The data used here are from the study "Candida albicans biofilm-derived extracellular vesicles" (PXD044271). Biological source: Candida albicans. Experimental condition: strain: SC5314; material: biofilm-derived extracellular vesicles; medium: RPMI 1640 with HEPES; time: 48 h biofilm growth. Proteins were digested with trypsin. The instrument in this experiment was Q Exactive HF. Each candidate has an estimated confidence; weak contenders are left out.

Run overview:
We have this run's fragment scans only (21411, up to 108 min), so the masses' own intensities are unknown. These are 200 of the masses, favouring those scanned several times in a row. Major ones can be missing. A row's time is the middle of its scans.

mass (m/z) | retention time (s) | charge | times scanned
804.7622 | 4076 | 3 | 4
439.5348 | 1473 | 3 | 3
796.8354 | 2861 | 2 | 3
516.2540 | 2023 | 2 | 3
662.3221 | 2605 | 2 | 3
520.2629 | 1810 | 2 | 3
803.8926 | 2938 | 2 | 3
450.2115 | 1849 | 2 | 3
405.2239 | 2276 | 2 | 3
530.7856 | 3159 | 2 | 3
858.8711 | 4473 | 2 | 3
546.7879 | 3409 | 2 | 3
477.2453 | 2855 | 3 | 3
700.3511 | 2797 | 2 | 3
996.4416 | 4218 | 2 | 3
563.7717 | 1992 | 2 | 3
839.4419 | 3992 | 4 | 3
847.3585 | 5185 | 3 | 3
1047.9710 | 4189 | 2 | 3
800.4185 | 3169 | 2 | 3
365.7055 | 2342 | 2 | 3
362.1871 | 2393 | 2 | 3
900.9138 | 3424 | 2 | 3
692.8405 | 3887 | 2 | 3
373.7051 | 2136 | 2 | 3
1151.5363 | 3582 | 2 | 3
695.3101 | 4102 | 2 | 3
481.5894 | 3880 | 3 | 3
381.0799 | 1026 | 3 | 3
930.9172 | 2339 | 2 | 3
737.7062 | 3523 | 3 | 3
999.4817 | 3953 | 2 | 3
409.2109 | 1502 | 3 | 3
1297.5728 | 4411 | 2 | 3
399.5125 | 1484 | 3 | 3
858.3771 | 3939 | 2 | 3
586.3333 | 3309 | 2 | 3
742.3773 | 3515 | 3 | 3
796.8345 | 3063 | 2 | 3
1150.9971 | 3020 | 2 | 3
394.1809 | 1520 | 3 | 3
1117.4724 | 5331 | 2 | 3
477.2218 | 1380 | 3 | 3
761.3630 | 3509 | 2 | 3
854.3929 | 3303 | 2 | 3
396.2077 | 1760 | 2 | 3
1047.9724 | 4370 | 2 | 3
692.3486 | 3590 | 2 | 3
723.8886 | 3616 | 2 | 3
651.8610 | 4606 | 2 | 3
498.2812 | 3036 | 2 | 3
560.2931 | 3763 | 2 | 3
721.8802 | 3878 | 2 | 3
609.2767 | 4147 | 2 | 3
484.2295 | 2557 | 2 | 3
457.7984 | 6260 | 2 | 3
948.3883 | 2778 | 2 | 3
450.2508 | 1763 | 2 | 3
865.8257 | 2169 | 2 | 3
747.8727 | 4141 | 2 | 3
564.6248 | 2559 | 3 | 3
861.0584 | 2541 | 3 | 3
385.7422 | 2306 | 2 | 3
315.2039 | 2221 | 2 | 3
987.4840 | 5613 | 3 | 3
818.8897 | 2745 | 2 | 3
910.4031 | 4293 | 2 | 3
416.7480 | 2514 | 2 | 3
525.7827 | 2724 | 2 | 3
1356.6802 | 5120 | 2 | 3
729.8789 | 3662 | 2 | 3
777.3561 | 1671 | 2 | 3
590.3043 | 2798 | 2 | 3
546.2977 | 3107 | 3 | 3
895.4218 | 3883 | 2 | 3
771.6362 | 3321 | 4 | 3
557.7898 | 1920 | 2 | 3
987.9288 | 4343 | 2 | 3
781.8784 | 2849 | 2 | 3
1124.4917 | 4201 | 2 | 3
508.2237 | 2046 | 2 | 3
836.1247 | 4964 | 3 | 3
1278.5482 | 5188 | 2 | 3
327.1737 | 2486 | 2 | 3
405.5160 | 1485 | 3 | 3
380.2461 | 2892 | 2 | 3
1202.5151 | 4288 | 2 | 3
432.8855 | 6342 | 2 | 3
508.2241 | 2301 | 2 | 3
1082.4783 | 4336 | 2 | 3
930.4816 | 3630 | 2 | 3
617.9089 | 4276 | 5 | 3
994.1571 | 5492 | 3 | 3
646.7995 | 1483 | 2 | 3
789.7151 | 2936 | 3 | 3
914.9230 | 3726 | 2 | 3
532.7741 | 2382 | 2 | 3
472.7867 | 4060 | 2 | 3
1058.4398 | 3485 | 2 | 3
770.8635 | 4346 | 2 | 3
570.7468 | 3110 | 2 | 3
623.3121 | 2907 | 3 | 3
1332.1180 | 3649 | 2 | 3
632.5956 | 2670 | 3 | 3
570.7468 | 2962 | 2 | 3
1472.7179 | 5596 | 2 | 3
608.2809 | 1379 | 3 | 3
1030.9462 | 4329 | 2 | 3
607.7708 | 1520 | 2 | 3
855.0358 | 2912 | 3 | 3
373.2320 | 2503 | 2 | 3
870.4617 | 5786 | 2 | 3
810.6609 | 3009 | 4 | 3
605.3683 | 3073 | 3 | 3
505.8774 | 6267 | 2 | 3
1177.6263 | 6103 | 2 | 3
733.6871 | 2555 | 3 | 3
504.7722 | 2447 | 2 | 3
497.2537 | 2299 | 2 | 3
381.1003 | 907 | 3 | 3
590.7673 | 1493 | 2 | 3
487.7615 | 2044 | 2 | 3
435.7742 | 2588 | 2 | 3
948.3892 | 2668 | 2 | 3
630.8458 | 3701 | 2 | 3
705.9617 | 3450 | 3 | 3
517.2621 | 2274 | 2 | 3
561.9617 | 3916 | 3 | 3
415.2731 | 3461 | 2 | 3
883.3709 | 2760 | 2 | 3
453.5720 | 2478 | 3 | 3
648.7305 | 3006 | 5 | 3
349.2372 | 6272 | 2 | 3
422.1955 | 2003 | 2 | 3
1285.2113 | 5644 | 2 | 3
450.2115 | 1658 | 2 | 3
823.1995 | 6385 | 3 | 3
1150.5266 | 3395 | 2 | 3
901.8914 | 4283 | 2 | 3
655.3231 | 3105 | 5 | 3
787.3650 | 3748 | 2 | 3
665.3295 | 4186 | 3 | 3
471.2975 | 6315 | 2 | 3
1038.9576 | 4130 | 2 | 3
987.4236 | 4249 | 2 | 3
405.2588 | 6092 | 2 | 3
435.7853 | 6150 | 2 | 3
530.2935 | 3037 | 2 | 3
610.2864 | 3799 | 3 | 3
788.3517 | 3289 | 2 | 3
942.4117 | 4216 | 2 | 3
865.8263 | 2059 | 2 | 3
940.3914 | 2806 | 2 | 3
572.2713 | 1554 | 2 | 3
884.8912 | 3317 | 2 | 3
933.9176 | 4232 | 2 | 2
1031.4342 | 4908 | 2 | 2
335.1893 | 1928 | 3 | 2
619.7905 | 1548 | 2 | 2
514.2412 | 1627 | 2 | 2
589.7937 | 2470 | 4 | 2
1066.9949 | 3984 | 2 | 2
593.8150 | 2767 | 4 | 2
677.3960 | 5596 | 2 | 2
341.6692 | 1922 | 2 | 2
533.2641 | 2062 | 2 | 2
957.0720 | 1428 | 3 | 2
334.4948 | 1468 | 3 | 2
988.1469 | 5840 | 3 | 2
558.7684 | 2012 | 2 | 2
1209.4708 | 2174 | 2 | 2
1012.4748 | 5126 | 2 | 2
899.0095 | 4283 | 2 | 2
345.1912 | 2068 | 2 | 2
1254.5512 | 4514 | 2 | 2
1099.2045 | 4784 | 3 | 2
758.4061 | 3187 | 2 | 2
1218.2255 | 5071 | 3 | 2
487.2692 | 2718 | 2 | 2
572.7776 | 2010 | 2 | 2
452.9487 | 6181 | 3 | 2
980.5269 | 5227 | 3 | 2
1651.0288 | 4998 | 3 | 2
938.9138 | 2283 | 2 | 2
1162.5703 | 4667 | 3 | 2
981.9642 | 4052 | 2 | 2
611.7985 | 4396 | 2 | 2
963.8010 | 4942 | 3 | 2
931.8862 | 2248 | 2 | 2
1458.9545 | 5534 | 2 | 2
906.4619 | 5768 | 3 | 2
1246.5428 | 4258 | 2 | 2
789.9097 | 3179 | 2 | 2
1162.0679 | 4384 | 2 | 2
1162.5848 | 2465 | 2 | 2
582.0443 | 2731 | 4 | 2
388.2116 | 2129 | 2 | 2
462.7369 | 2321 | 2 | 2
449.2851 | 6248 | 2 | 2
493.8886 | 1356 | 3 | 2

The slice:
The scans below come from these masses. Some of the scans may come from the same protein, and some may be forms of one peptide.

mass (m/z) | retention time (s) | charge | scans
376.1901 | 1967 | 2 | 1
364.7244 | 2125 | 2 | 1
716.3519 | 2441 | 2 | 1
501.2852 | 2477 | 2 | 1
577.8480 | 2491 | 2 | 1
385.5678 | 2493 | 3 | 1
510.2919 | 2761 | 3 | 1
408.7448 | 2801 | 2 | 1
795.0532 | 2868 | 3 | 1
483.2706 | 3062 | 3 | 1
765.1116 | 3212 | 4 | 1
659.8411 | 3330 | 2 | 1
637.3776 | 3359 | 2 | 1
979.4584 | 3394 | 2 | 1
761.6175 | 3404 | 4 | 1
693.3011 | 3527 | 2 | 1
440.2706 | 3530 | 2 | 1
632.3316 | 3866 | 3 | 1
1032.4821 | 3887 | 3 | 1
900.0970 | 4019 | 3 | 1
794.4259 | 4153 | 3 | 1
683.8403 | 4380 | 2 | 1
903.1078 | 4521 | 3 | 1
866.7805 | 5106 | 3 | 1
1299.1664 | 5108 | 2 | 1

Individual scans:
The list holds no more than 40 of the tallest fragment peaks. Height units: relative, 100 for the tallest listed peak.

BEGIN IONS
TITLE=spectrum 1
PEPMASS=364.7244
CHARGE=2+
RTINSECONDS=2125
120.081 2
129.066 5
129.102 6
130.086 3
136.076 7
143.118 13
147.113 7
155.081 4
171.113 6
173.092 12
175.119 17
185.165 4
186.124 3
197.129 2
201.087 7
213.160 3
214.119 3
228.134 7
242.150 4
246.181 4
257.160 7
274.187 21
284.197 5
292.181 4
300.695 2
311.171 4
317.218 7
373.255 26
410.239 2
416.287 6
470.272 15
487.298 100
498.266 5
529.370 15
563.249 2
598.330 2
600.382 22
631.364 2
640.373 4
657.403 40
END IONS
Putative peptide: AGLNVVR [0.99]
From: Pyruvate kinase (CDC19, P46614)
Identified fragments:
b2: 129.07
internal GL-CO: 143.12
internal GL: 171.11
y1: 175.12
internal NV-CO: 186.12
internal NV: 214.12
internal LN: 228.13
b3: 242.15
y2-NH3: 257.16
y2: 274.19
y5-NH3++: 292.18
y5++: 300.70
y3: 373.26
y4-NH3: 470.27
y4: 487.30
y5: 600.38
y6-NH3: 640.37
y6: 657.40

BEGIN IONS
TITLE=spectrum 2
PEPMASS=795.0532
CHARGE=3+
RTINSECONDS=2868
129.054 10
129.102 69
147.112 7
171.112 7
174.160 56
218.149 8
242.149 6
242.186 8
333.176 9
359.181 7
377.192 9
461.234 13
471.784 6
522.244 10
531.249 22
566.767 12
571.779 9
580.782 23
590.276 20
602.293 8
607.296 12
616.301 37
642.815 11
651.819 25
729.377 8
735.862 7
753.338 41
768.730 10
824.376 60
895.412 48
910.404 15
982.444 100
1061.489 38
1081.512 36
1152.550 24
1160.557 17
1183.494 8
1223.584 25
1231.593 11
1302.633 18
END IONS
Putative peptide: KPTATTETC[+57.0215]AVAAVSAAYEQDAK [0.99]
From: Pyruvate kinase (CDC19, P46614)
Identified fragments:
y1-H2O: 129.10
y1: 147.11
internal AV: 171.11
y2: 218.15
internal AVA: 242.15
y3: 333.18
y4: 461.23
b10-H2O++: 522.24
b10++: 531.25
b11-H2O++: 571.78
b11++: 580.78
y5: 590.28
b12-H2O++: 607.30
b12++: 616.30
b13-H2O++: 642.82
b13++: 651.82
b7: 729.38
b15-H2O++: 735.86
y6: 753.34
y7: 824.38
y8: 895.41
y9: 982.44
b10: 1061.49
y10: 1081.51
y11: 1152.55
b11: 1160.56
y12: 1223.58
b12: 1231.59
b13: 1302.63

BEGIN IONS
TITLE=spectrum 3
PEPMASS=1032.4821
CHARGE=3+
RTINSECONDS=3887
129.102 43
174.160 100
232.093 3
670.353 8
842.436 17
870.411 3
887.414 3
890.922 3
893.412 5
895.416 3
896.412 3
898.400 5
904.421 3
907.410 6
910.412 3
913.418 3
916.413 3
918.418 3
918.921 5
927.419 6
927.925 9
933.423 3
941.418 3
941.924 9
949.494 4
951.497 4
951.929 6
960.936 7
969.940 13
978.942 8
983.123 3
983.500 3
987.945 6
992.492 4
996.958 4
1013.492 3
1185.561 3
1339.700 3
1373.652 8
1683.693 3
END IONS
Putative peptide: unknown

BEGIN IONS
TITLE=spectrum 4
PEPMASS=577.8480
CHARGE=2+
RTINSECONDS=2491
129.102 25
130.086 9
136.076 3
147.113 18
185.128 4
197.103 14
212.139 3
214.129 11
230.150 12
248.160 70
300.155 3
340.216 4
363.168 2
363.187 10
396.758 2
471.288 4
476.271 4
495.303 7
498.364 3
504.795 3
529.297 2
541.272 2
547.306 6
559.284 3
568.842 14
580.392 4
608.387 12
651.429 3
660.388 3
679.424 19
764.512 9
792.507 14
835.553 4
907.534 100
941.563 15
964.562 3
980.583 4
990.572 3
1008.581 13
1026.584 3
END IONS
Putative peptide: GRPLAIALDTK [0.99]
From: Pyruvate kinase (CDC19, P46614)
Identified fragments:
y1-H2O: 129.10
y1-NH3: 130.09
y1: 147.11
internal LA: 185.13
b2-NH3: 197.10
b2: 214.13
y2-H2O: 230.15
y2: 248.16
internal ALD: 300.16
b7++: 340.22
y3: 363.19
b8++: 396.76
y9++: 471.29
y4: 476.27
b5: 495.30
b10++: 504.80
y5-H2O: 529.30
y5: 547.31
prec-H2O++: 568.84
a6: 580.39
b6: 608.39
a7: 651.43
y6: 660.39
b7: 679.42
a8: 764.51
b8: 792.51
b9: 907.53
y9: 941.56
a10: 980.58
b10-H2O: 990.57
b10: 1008.58

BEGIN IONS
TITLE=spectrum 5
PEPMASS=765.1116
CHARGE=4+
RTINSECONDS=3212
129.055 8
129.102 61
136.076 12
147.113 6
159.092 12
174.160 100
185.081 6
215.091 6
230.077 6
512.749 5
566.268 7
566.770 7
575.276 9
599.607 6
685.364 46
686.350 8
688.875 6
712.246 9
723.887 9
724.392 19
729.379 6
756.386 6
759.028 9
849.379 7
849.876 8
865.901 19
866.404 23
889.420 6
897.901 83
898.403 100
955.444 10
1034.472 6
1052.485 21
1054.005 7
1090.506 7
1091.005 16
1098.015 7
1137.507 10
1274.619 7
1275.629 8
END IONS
Putative peptide: TGTTIGDKDYPIPPNHEM[+15.9949]IFTTDDAYK picked at isotope +1 [0.60]
From: Pyruvate kinase (CDC19, P46614), if the peptide is right
Identified fragments:
y1-H2O: 129.10
imm. Y: 136.08
y1: 147.11
b11-H2O++: 566.27
b11-NH3++: 566.77
b11++: 575.28
b8-H2O: 756.39
y14++: 849.38
y14++ isotope: 849.88
y15-CH4SO++: 865.90
y15-CH4SO++ isotope: 866.40
b9: 889.42
y15++: 897.90
y15++ isotope: 898.40
b10-H2O: 1034.47
b10: 1052.49

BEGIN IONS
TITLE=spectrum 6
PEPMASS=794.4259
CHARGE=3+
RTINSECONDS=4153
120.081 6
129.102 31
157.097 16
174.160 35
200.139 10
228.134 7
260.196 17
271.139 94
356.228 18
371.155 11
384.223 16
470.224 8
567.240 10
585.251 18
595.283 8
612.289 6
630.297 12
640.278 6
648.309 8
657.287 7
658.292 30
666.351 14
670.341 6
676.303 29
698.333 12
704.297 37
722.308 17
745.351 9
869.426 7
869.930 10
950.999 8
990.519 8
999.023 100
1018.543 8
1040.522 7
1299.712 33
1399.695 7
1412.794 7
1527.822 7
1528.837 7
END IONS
Putative peptide: GVNLPGTDVDLPALSEKDIADIK picked at isotope +1 [0.90]
From: Pyruvate kinase (CDC19, P46614)
Identified fragments:
a2: 129.10
b2: 157.10
internal NL-CO: 200.14
internal NL: 228.13
y2: 260.20
b3: 271.14
a4: 356.23
internal PGTD: 371.16
b4: 384.22
internal PGTDV: 470.22
internal PGTDVD: 585.25
y19-NH3++: 990.52
y19++: 999.02
y9: 1018.54
y12: 1299.71
y13: 1412.79
y14: 1527.82
y14 isotope: 1528.84

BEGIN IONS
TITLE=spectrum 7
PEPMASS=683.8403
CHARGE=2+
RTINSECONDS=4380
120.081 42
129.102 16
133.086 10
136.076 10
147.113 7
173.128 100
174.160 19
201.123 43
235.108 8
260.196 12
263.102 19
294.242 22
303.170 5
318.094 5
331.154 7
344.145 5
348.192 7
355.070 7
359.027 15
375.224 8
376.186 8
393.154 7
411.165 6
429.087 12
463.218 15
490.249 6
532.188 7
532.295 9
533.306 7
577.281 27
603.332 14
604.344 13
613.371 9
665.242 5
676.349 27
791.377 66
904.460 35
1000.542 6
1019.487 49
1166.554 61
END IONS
Putative peptide: SLFDIDVSDDIK [0.99]
From: Phosphatidylinositol transfer protein SFH5 (SFH5, Q5AP66)
Identified fragments:
imm. F: 120.08
y1-H2O: 129.10
y1: 147.11
a2: 173.13
b2: 201.12
internal FD-CO: 235.11
y2: 260.20
internal FD: 263.10
internal SDD: 318.09
internal DID: 344.15
b3: 348.19
y3: 375.22
internal LFD: 376.19
b4: 463.22
y4: 490.25
y5: 577.28
y6: 676.35
y7: 791.38
y8: 904.46
y9: 1019.49
y10: 1166.55

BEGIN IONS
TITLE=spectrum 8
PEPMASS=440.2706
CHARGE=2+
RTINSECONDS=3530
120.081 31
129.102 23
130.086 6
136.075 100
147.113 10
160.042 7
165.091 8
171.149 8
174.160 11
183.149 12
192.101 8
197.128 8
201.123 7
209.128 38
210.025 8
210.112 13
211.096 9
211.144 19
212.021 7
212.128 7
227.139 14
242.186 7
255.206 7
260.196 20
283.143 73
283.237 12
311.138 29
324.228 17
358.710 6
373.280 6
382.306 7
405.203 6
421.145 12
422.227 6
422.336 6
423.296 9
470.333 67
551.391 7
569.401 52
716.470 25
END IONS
Putative peptide: YFVPILK [0.99]
From: Hch1p (HCH1, A0A1D8PPR5)
Identified fragments:
imm. F: 120.08
y1-H2O: 129.10
y1-NH3: 130.09
imm. Y: 136.08
y1: 147.11
internal PI-CO: 183.15
internal VP: 197.13
internal PI: 211.14
y2-H2O: 242.19
y2: 260.20
a2: 283.14
b2: 311.14
internal PIL: 324.23
y3: 373.28
internal VPIL: 423.30
y4: 470.33
y5: 569.40
y6: 716.47

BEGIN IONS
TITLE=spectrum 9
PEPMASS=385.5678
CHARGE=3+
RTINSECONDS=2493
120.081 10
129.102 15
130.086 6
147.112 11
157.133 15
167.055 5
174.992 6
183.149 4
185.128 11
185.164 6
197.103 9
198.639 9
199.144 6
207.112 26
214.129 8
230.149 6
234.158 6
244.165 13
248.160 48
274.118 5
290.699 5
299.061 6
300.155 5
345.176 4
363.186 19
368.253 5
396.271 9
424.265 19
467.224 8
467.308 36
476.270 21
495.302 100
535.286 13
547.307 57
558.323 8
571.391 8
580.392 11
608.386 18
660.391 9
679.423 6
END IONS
The same neutral mass as scan 4, in a different charge state and at about the same time. The peaks in common include scan 4's b6, b7, y1, y2, y3, y4, y5 and y6.
Putative peptide: GRPLAIALDTK [0.99]
From: Pyruvate kinase (CDC19, P46614)
Identified fragments:
y1-H2O: 129.10
y1-NH3: 130.09
y1: 147.11
internal LA-CO: 157.13
internal LA: 185.13
b2-NH3: 197.10
b2: 214.13
y2-H2O: 230.15
y2: 248.16
internal ALD: 300.16
y3-H2O: 345.18
y3: 363.19
a4: 396.27
b4: 424.27
a5: 467.31
y4: 476.27
b5: 495.30
y5: 547.31
a6: 580.39
b6: 608.39
y6: 660.39
b7: 679.42

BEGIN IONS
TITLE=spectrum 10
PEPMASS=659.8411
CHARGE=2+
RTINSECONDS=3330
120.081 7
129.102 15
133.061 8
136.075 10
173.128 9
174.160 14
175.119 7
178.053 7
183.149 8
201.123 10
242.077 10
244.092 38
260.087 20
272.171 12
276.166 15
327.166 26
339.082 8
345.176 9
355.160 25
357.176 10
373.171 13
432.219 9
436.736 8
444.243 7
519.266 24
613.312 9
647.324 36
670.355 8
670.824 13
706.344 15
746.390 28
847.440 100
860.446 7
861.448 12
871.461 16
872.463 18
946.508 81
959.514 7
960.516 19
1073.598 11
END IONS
Putative peptide: GDSIVTVQGWTR [0.99]
From: Pyruvate kinase (CDC19, P46614)
Identified fragments:
internal SI-CO: 173.13
y1: 175.12
internal SI: 201.12
b3-H2O: 242.08
b3: 260.09
y2: 276.17
a4: 345.18
b4-H2O: 355.16
b4: 373.17
y4: 519.27
y5: 647.32
y6: 746.39
y7: 847.44
y8: 946.51
Another precursor seems to contribute: DQIVDLTVGNNK (2+), giving b2 244.09, b3 357.18, y4 432.22, y8 860.45, y9 959.51

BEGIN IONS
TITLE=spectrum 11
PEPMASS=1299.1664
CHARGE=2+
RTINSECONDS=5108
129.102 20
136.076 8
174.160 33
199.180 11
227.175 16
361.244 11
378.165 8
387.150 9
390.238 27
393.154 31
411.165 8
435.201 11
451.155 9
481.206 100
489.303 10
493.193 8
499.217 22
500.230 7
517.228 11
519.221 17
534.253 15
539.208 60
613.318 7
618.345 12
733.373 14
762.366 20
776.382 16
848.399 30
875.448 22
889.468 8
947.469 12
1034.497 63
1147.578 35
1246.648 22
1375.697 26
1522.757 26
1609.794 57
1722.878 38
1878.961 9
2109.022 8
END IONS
Putative peptide: IIYVDDGVLSFEVISVDDEQTLK [0.99]
From: Pyruvate kinase (CDC19, P46614)
Identified fragments:
y1-H2O: 129.10
imm. Y: 136.08
a2: 199.18
b2: 227.18
y3: 361.24
internal YVD: 378.17
internal VDDG: 387.15
b3: 390.24
b4: 489.30
internal YVDD: 493.19
y5: 618.35
y6: 733.37
b7: 776.38
y7: 848.40
b8: 875.45
y8: 947.47
y9: 1034.50
y10: 1147.58
y11: 1246.65
y12: 1375.70
y13: 1522.76
y14: 1609.79
y15: 1722.88
y17: 1878.96
b19: 2109.02

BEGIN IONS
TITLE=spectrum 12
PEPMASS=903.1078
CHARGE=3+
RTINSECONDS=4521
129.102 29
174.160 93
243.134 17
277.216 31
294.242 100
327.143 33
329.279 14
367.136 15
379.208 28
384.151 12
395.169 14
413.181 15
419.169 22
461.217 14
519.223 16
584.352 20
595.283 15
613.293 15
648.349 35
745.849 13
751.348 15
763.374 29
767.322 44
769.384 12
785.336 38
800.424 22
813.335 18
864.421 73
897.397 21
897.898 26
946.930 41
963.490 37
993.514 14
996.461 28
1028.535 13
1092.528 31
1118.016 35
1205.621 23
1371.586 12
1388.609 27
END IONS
Putative peptide: IENQQGVNNFDEILEVTDGVM[+15.9949]VAR picked at isotope +1 [0.90]
From: Pyruvate kinase (CDC19, P46614)
Identified fragments:
b2: 243.13
y6-CH4SO: 584.35
b5-H2O: 595.28
b5: 613.29
y6: 648.35
y7: 763.37
b7: 769.38
y8-CH4SO: 800.42
y8: 864.42
y9: 963.49
y10-CH4SO: 1028.54
y10: 1092.53
y11: 1205.62
b12-NH3: 1371.59
b12: 1388.61

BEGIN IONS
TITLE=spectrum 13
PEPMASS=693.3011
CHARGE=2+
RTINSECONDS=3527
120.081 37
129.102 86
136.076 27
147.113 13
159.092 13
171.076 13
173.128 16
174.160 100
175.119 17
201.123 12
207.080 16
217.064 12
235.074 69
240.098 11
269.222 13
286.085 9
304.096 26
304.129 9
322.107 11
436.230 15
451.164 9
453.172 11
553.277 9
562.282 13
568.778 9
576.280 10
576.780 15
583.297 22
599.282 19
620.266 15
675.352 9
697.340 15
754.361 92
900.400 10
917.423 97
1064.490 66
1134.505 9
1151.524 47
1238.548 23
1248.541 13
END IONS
Putative peptide: M[+15.9949]SSFYGNFFNR [0.99]
From: Protein transport protein SEC24 (SEC24, Q5AQ76)
Identified fragments:
imm. F: 120.08
imm. Y: 136.08
b2-CH4SO: 171.08
y1: 175.12
a2: 207.08
b2-H2O: 217.06
b2: 235.07
b3-H2O: 304.10
b3: 322.11
y3: 436.23
b4-H2O: 451.16
y4: 583.30
y5: 697.34
y6: 754.36
y7-NH3: 900.40
y7: 917.42
y8: 1064.49
y9-NH3: 1134.51
y9: 1151.52
y10: 1238.55

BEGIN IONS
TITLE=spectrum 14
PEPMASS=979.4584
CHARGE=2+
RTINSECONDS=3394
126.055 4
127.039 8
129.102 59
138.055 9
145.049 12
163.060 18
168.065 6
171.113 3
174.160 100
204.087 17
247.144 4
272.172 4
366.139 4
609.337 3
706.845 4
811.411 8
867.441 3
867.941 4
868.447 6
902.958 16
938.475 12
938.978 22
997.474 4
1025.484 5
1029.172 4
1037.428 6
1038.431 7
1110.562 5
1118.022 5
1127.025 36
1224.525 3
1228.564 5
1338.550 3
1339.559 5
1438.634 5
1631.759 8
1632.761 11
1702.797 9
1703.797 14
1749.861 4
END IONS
Putative peptide: FVVTAVDSVSGDC[+57.0215]DVTQ[+0.9840]R picked at isotope +2 [0.40]; alternatively FLRTTYESIDDYGSYK [0.10]
From: Hch1p (HCH1, A0A1D8PPR5), if the peptide is right
Identified fragments (top candidate):
b2: 247.14
y9: 1038.43
y11: 1224.53
y12: 1339.56
y13: 1438.63

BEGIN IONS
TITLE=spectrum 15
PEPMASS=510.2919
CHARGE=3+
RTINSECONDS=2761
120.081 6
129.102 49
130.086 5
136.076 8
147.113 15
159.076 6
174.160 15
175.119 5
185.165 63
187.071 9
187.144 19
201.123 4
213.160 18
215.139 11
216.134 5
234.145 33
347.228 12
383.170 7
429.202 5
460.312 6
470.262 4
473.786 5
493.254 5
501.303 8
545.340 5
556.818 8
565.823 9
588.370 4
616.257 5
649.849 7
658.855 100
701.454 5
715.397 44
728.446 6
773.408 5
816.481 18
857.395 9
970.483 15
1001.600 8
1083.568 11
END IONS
Putative peptide: VLGEEGKDIQIISK [0.99]
From: Pyruvate kinase (CDC19, P46614)
Identified fragments:
y1-H2O: 129.10
y1-NH3: 130.09
y1: 147.11
internal GE-CO: 159.08
a2: 185.17
internal GE: 187.07
internal IS: 201.12
b2: 213.16
y2-H2O: 216.13
y2: 234.15
y3: 347.23
y4: 460.31
internal DIQI: 470.26
y9++: 501.30
y10-H2O++: 556.82
y10++: 565.82
y5: 588.37
y12-H2O++: 649.85
y12++: 658.86
y6: 701.45
y13++: 715.40
y7: 816.48
y9: 1001.60

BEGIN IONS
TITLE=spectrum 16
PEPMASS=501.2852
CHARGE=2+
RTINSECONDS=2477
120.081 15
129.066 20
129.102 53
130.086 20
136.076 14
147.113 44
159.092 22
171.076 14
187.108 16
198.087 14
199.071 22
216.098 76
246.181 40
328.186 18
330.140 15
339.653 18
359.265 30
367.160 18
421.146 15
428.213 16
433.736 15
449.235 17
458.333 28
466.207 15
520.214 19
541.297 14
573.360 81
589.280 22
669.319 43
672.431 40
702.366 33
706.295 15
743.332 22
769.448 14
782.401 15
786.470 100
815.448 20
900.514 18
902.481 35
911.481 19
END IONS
Putative peptide: TNNVDVLVK [0.99]
From: Pyruvate kinase (CDC19, P46614)
Identified fragments:
y1-H2O: 129.10
y1-NH3: 130.09
y1: 147.11
b2-H2O: 198.09
b2-NH3: 199.07
b2: 216.10
y2: 246.18
internal DVL: 328.19
b3: 330.14
y3: 359.27
internal NVDV: 428.21
y4: 458.33
y5: 573.36
y6: 672.43
y7-NH3: 769.45
y7: 786.47
y8: 900.51

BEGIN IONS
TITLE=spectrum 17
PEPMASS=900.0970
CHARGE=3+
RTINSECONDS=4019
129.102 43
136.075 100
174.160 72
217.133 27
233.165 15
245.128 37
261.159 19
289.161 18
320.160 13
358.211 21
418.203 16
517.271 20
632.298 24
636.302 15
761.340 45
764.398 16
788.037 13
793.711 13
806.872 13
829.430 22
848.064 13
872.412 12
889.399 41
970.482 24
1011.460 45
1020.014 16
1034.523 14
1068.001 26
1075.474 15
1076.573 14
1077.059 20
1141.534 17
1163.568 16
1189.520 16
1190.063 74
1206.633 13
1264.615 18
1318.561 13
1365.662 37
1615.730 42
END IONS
Putative peptide: GVYPFIYDKPSIENWQEDVENR [0.99]
From: Pyruvate kinase (CDC19, P46614)
Identified fragments:
a2: 129.10
imm. Y: 136.08
internal PF-CO: 217.13
internal FI-CO: 233.17
internal PF: 245.13
internal FI: 261.16
y2: 289.16
b3: 320.16
internal PFI: 358.21
y3: 418.20
y4: 517.27
y5: 632.30
internal PFIYD: 636.30
y6: 761.34
internal PFIYDK: 764.40
y19+++: 793.71
y20+++: 848.06
y14++: 872.41
y7: 889.40
y16++: 1011.46
y17++: 1068.00
y8: 1075.47
y18++: 1141.53
b10-NH3: 1163.57
y9: 1189.52
y19++: 1190.06
y10: 1318.56
y13: 1615.73

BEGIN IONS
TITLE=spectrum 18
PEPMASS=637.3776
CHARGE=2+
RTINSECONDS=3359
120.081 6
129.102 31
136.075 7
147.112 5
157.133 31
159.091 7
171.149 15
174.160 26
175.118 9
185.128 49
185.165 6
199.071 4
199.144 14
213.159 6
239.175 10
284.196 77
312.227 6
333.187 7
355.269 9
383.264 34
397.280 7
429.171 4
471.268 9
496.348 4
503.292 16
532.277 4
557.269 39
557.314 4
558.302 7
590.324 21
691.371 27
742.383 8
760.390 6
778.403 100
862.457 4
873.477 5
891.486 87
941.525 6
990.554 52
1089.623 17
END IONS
Putative peptide: AIVVLSTSGLSAR [0.99]
From: Pyruvate kinase (CDC19, P46614)
Identified fragments:
a2: 157.13
internal VV-CO: 171.15
y1: 175.12
b2: 185.13
internal IV-CO: 185.17
internal VV: 199.14
internal IV: 213.16
b3: 284.20
internal IVV: 312.23
y3: 333.19
a4: 355.27
b4: 383.26
b5: 496.35
y5: 503.29
y6: 590.32
y7: 691.37
y8-H2O: 760.39
y8: 778.40
y9-H2O: 873.48
y9: 891.49
y10: 990.55
y11: 1089.62

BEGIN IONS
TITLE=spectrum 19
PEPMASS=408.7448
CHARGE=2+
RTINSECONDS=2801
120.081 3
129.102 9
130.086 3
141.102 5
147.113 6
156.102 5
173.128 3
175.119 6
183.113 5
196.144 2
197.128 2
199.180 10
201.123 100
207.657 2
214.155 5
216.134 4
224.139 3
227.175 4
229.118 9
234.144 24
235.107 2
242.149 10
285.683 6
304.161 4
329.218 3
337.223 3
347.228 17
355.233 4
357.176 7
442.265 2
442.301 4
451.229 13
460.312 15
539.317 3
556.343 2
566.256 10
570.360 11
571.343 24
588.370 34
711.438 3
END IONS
Relative to scan 15, the neutral mass is about 712.38 Da lighter. The peaks in common include that scan's y1, y2, y3, y4 and y5.
Putative peptide: DIQIISK [0.90]
From: Pyruvate kinase (CDC19, P46614)
Identified fragments:
y1-H2O: 129.10
y1-NH3: 130.09
y1: 147.11
internal II-CO: 199.18
a2: 201.12
internal IQ-CO: 214.16
y2-H2O: 216.13
internal II: 227.18
b2: 229.12
y2: 234.14
internal IQ: 242.15
y5-H2O++: 285.68
y3-H2O: 329.22
y3: 347.23
internal IQI: 355.23
b3: 357.18
internal QIIS: 442.27
y4-H2O: 442.30
y4: 460.31
y5-H2O: 570.36
y5-NH3: 571.34
y5: 588.37

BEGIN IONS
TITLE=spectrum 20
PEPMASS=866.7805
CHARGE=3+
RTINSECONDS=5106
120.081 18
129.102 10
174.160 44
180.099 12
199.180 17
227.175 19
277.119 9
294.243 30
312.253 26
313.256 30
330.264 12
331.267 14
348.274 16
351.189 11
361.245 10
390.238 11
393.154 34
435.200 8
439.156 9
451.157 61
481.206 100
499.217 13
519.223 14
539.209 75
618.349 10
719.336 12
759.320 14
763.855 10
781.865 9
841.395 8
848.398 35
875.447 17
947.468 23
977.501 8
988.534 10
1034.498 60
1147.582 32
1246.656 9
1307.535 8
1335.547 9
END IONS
Putative peptide: IIYVDDGVLSFEVISVDDEQTLK picked at isotope +1 [0.99]
From: Pyruvate kinase (CDC19, P46614)
Identified fragments:
imm. F: 120.08
y1-H2O: 129.10
a2: 199.18
b2: 227.18
y3: 361.25
b3: 390.24
y5: 618.35
y7: 848.40
b8: 875.45
y8: 947.47
b9: 988.53
y9: 1034.50
y10: 1147.58
y11: 1246.66

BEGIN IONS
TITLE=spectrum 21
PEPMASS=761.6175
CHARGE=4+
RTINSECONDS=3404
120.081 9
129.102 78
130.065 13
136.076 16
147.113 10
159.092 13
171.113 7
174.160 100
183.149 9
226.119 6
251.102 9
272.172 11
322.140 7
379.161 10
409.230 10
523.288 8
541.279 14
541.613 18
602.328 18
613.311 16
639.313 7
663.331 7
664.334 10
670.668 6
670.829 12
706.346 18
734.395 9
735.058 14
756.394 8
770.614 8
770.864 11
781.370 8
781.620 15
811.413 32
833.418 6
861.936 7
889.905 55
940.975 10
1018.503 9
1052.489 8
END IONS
Putative peptide: TGTTIGDKDYPIPPNHEMIFTTDDAYK picked at isotope +3 [0.60]
From: Pyruvate kinase (CDC19, P46614), if the peptide is right
Identified fragments:
imm. F: 120.08
y1-H2O: 129.10
imm. Y: 136.08
y1: 147.11
b8-H2O: 756.39
y15++: 889.91
b10: 1052.49

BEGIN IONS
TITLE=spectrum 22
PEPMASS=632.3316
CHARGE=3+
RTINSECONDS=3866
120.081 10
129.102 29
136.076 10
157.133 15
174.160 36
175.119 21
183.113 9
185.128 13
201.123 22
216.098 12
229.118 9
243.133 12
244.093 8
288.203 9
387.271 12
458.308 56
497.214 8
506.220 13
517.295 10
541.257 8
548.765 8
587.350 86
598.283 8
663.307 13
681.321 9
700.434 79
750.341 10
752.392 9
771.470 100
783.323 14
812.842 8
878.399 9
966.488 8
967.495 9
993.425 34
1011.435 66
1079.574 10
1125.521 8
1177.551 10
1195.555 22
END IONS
Putative peptide: EVSDHLSQDIALEAVLR [0.99]
From: Protein transport protein SEC24 (SEC24, Q5AQ76)
Identified fragments:
internal IA-CO: 157.13
y1: 175.12
internal IA: 185.13
a2: 201.12
internal SQ: 216.10
b2: 229.12
internal LE: 243.13
internal QD: 244.09
y2: 288.20
y3: 387.27
y4: 458.31
b9-H2O++: 497.21
b9++: 506.22
y5: 587.35
b11++: 598.28
b6-H2O: 663.31
b6: 681.32
y6: 700.43
b7-H2O: 750.34
y7: 771.47
b8-H2O: 878.40
b9-H2O: 993.43
b9: 1011.44
b11-H2O: 1177.55
b11: 1195.56

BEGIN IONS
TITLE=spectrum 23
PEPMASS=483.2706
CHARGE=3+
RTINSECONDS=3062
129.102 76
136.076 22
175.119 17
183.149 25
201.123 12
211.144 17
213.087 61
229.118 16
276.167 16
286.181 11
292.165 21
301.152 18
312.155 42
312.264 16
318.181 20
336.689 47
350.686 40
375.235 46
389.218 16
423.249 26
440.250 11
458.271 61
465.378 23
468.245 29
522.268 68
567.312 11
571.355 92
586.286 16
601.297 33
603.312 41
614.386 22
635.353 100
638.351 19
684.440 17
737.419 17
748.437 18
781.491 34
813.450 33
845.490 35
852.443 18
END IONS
Putative peptide: YKPDVPILM[+15.9949]VTR [0.98]
From: Pyruvate kinase (CDC19, P46614)
Identified fragments:
imm. Y: 136.08
y1: 175.12
internal PI-CO: 183.15
internal VT: 201.12
internal PI: 211.14
internal PD: 213.09
y2: 276.17
y5-CH4SO++: 286.18
b2: 292.17
internal PDV: 312.16
y5++: 318.18
b6++: 350.69
y3: 375.24
b3: 389.22
y7++: 423.25
internal KPDV: 440.25
y4-CH4SO: 458.27
y4: 522.27
y5-CH4SO: 571.36
b5-NH3: 586.29
b5: 603.31
y5: 635.35
y6-CH4SO: 684.44
y6: 748.44
y7-CH4SO: 781.49
b7: 813.45
y7: 845.49

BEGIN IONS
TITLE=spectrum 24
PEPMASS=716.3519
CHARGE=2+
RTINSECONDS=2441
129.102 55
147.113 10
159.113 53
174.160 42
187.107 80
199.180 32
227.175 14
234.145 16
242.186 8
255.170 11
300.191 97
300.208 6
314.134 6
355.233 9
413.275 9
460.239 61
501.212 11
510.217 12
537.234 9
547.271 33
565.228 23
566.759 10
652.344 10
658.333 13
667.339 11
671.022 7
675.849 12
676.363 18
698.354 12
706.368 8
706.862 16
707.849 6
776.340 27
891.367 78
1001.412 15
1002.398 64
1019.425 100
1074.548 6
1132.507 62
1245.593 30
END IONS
Putative peptide: SVLIQDNDSPESK [0.99]
From: Png2p (PNG2, A0A1D8PHH2)
Identified fragments:
y1-H2O: 129.10
y1: 147.11
a2: 159.11
b2: 187.11
internal LI-CO: 199.18
internal LI: 227.18
y2: 234.15
b3: 300.19
internal SPE: 314.13
internal LIQ: 355.23
b4: 413.28
y4: 460.24
y9-H2O++: 501.21
y9++: 510.22
y5: 547.27
y10++: 566.76
y7: 776.34
y8: 891.37
y9-H2O: 1001.41
y9-NH3: 1002.40
y9: 1019.43
y10: 1132.51
y11: 1245.59

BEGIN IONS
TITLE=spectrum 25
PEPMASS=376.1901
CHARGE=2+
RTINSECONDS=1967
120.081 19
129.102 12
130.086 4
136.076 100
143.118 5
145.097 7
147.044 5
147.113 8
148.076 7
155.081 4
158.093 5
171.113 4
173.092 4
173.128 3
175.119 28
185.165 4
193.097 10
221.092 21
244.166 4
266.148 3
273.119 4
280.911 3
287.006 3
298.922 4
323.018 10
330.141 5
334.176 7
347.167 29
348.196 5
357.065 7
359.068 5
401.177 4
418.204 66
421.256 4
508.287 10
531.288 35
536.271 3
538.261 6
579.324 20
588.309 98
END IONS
Putative peptide: YGLAGDR [0.99]
From: Ahp2p (AHP2, A0A1D8PR39)
Identified fragments:
imm. Y: 136.08
internal GL-CO: 143.12
y1-NH3: 158.09
internal GL: 171.11
y1: 175.12
a2: 193.10
b2: 221.09
y5++: 266.15
y2-NH3: 273.12
y3-NH3: 330.14
b3: 334.18
y3: 347.17
y4-NH3: 401.18
y4: 418.20
y5: 531.29
y6: 588.31

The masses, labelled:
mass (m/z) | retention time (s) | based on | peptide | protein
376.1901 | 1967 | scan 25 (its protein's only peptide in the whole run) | YGLAGDR | AHP2 (rests on one peptide)
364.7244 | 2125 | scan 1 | AGLNVVR | CDC19
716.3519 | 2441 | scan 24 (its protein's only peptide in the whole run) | SVLIQDNDSPESK | PNG2 (rests on one peptide)
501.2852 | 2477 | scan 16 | TNNVDVLVK | CDC19
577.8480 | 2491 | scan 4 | GRPLAIALDTK | CDC19
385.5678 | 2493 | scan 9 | GRPLAIALDTK | CDC19
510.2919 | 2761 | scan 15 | VLGEEGKDIQIISK | CDC19
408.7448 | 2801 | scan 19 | DIQIISK | CDC19
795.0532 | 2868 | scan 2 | KPTATTETC[+57.0215]AVAAVSAAYEQDAK | CDC19
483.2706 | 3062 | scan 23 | YKPDVPILM[+15.9949]VTR | CDC19
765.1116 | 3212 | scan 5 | TGTTIGDKDYPIPPNHEM[+15.9949]IFTTDDAYK picked at isotope +1 (uncertain) | CDC19, if the peptide is right
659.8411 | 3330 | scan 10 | GDSIVTVQGWTR | CDC19
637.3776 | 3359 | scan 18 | AIVVLSTSGLSAR | CDC19
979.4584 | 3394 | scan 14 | FVVTAVDSVSGDC[+57.0215]DVTQ[+0.9840]R picked at isotope +2 (only a guess) | HCH1, if the peptide is right
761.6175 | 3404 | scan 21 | TGTTIGDKDYPIPPNHEMIFTTDDAYK picked at isotope +3 (uncertain) | CDC19, if the peptide is right
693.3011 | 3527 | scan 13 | M[+15.9949]SSFYGNFFNR | SEC24
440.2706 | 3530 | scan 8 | YFVPILK | HCH1
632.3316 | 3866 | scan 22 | EVSDHLSQDIALEAVLR | SEC24
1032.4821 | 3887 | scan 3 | no label | -
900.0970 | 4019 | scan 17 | GVYPFIYDKPSIENWQEDVENR | CDC19
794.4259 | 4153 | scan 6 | GVNLPGTDVDLPALSEKDIADIK picked at isotope +1 | CDC19
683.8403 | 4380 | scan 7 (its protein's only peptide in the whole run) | SLFDIDVSDDIK | SFH5 (rests on one peptide)
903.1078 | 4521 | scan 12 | IENQQGVNNFDEILEVTDGVM[+15.9949]VAR picked at isotope +1 | CDC19
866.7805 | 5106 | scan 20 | IIYVDDGVLSFEVISVDDEQTLK picked at isotope +1 | CDC19
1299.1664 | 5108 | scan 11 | IIYVDDGVLSFEVISVDDEQTLK | CDC19

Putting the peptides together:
- Scans 1, 2, 4, 6, 9, 10, 11, 12, 15, 16, 17, 18, 19, 20 and 23: 13 peptides of Pyruvate kinase (CDC19, P46614). These scans cover residues 35-43, 47-53, 80-90, 146-168, 182-204, 231-268, 378-413, 418-429, 442-463 and 480-491 of its 504 residues. Scans 5 and 21 may belong here too.
- Scans 13 and 22: 2 peptides of Protein transport protein SEC24 (SEC24, Q5AQ76). These scans cover residues 537-553 and 562-572 of its 928 residues.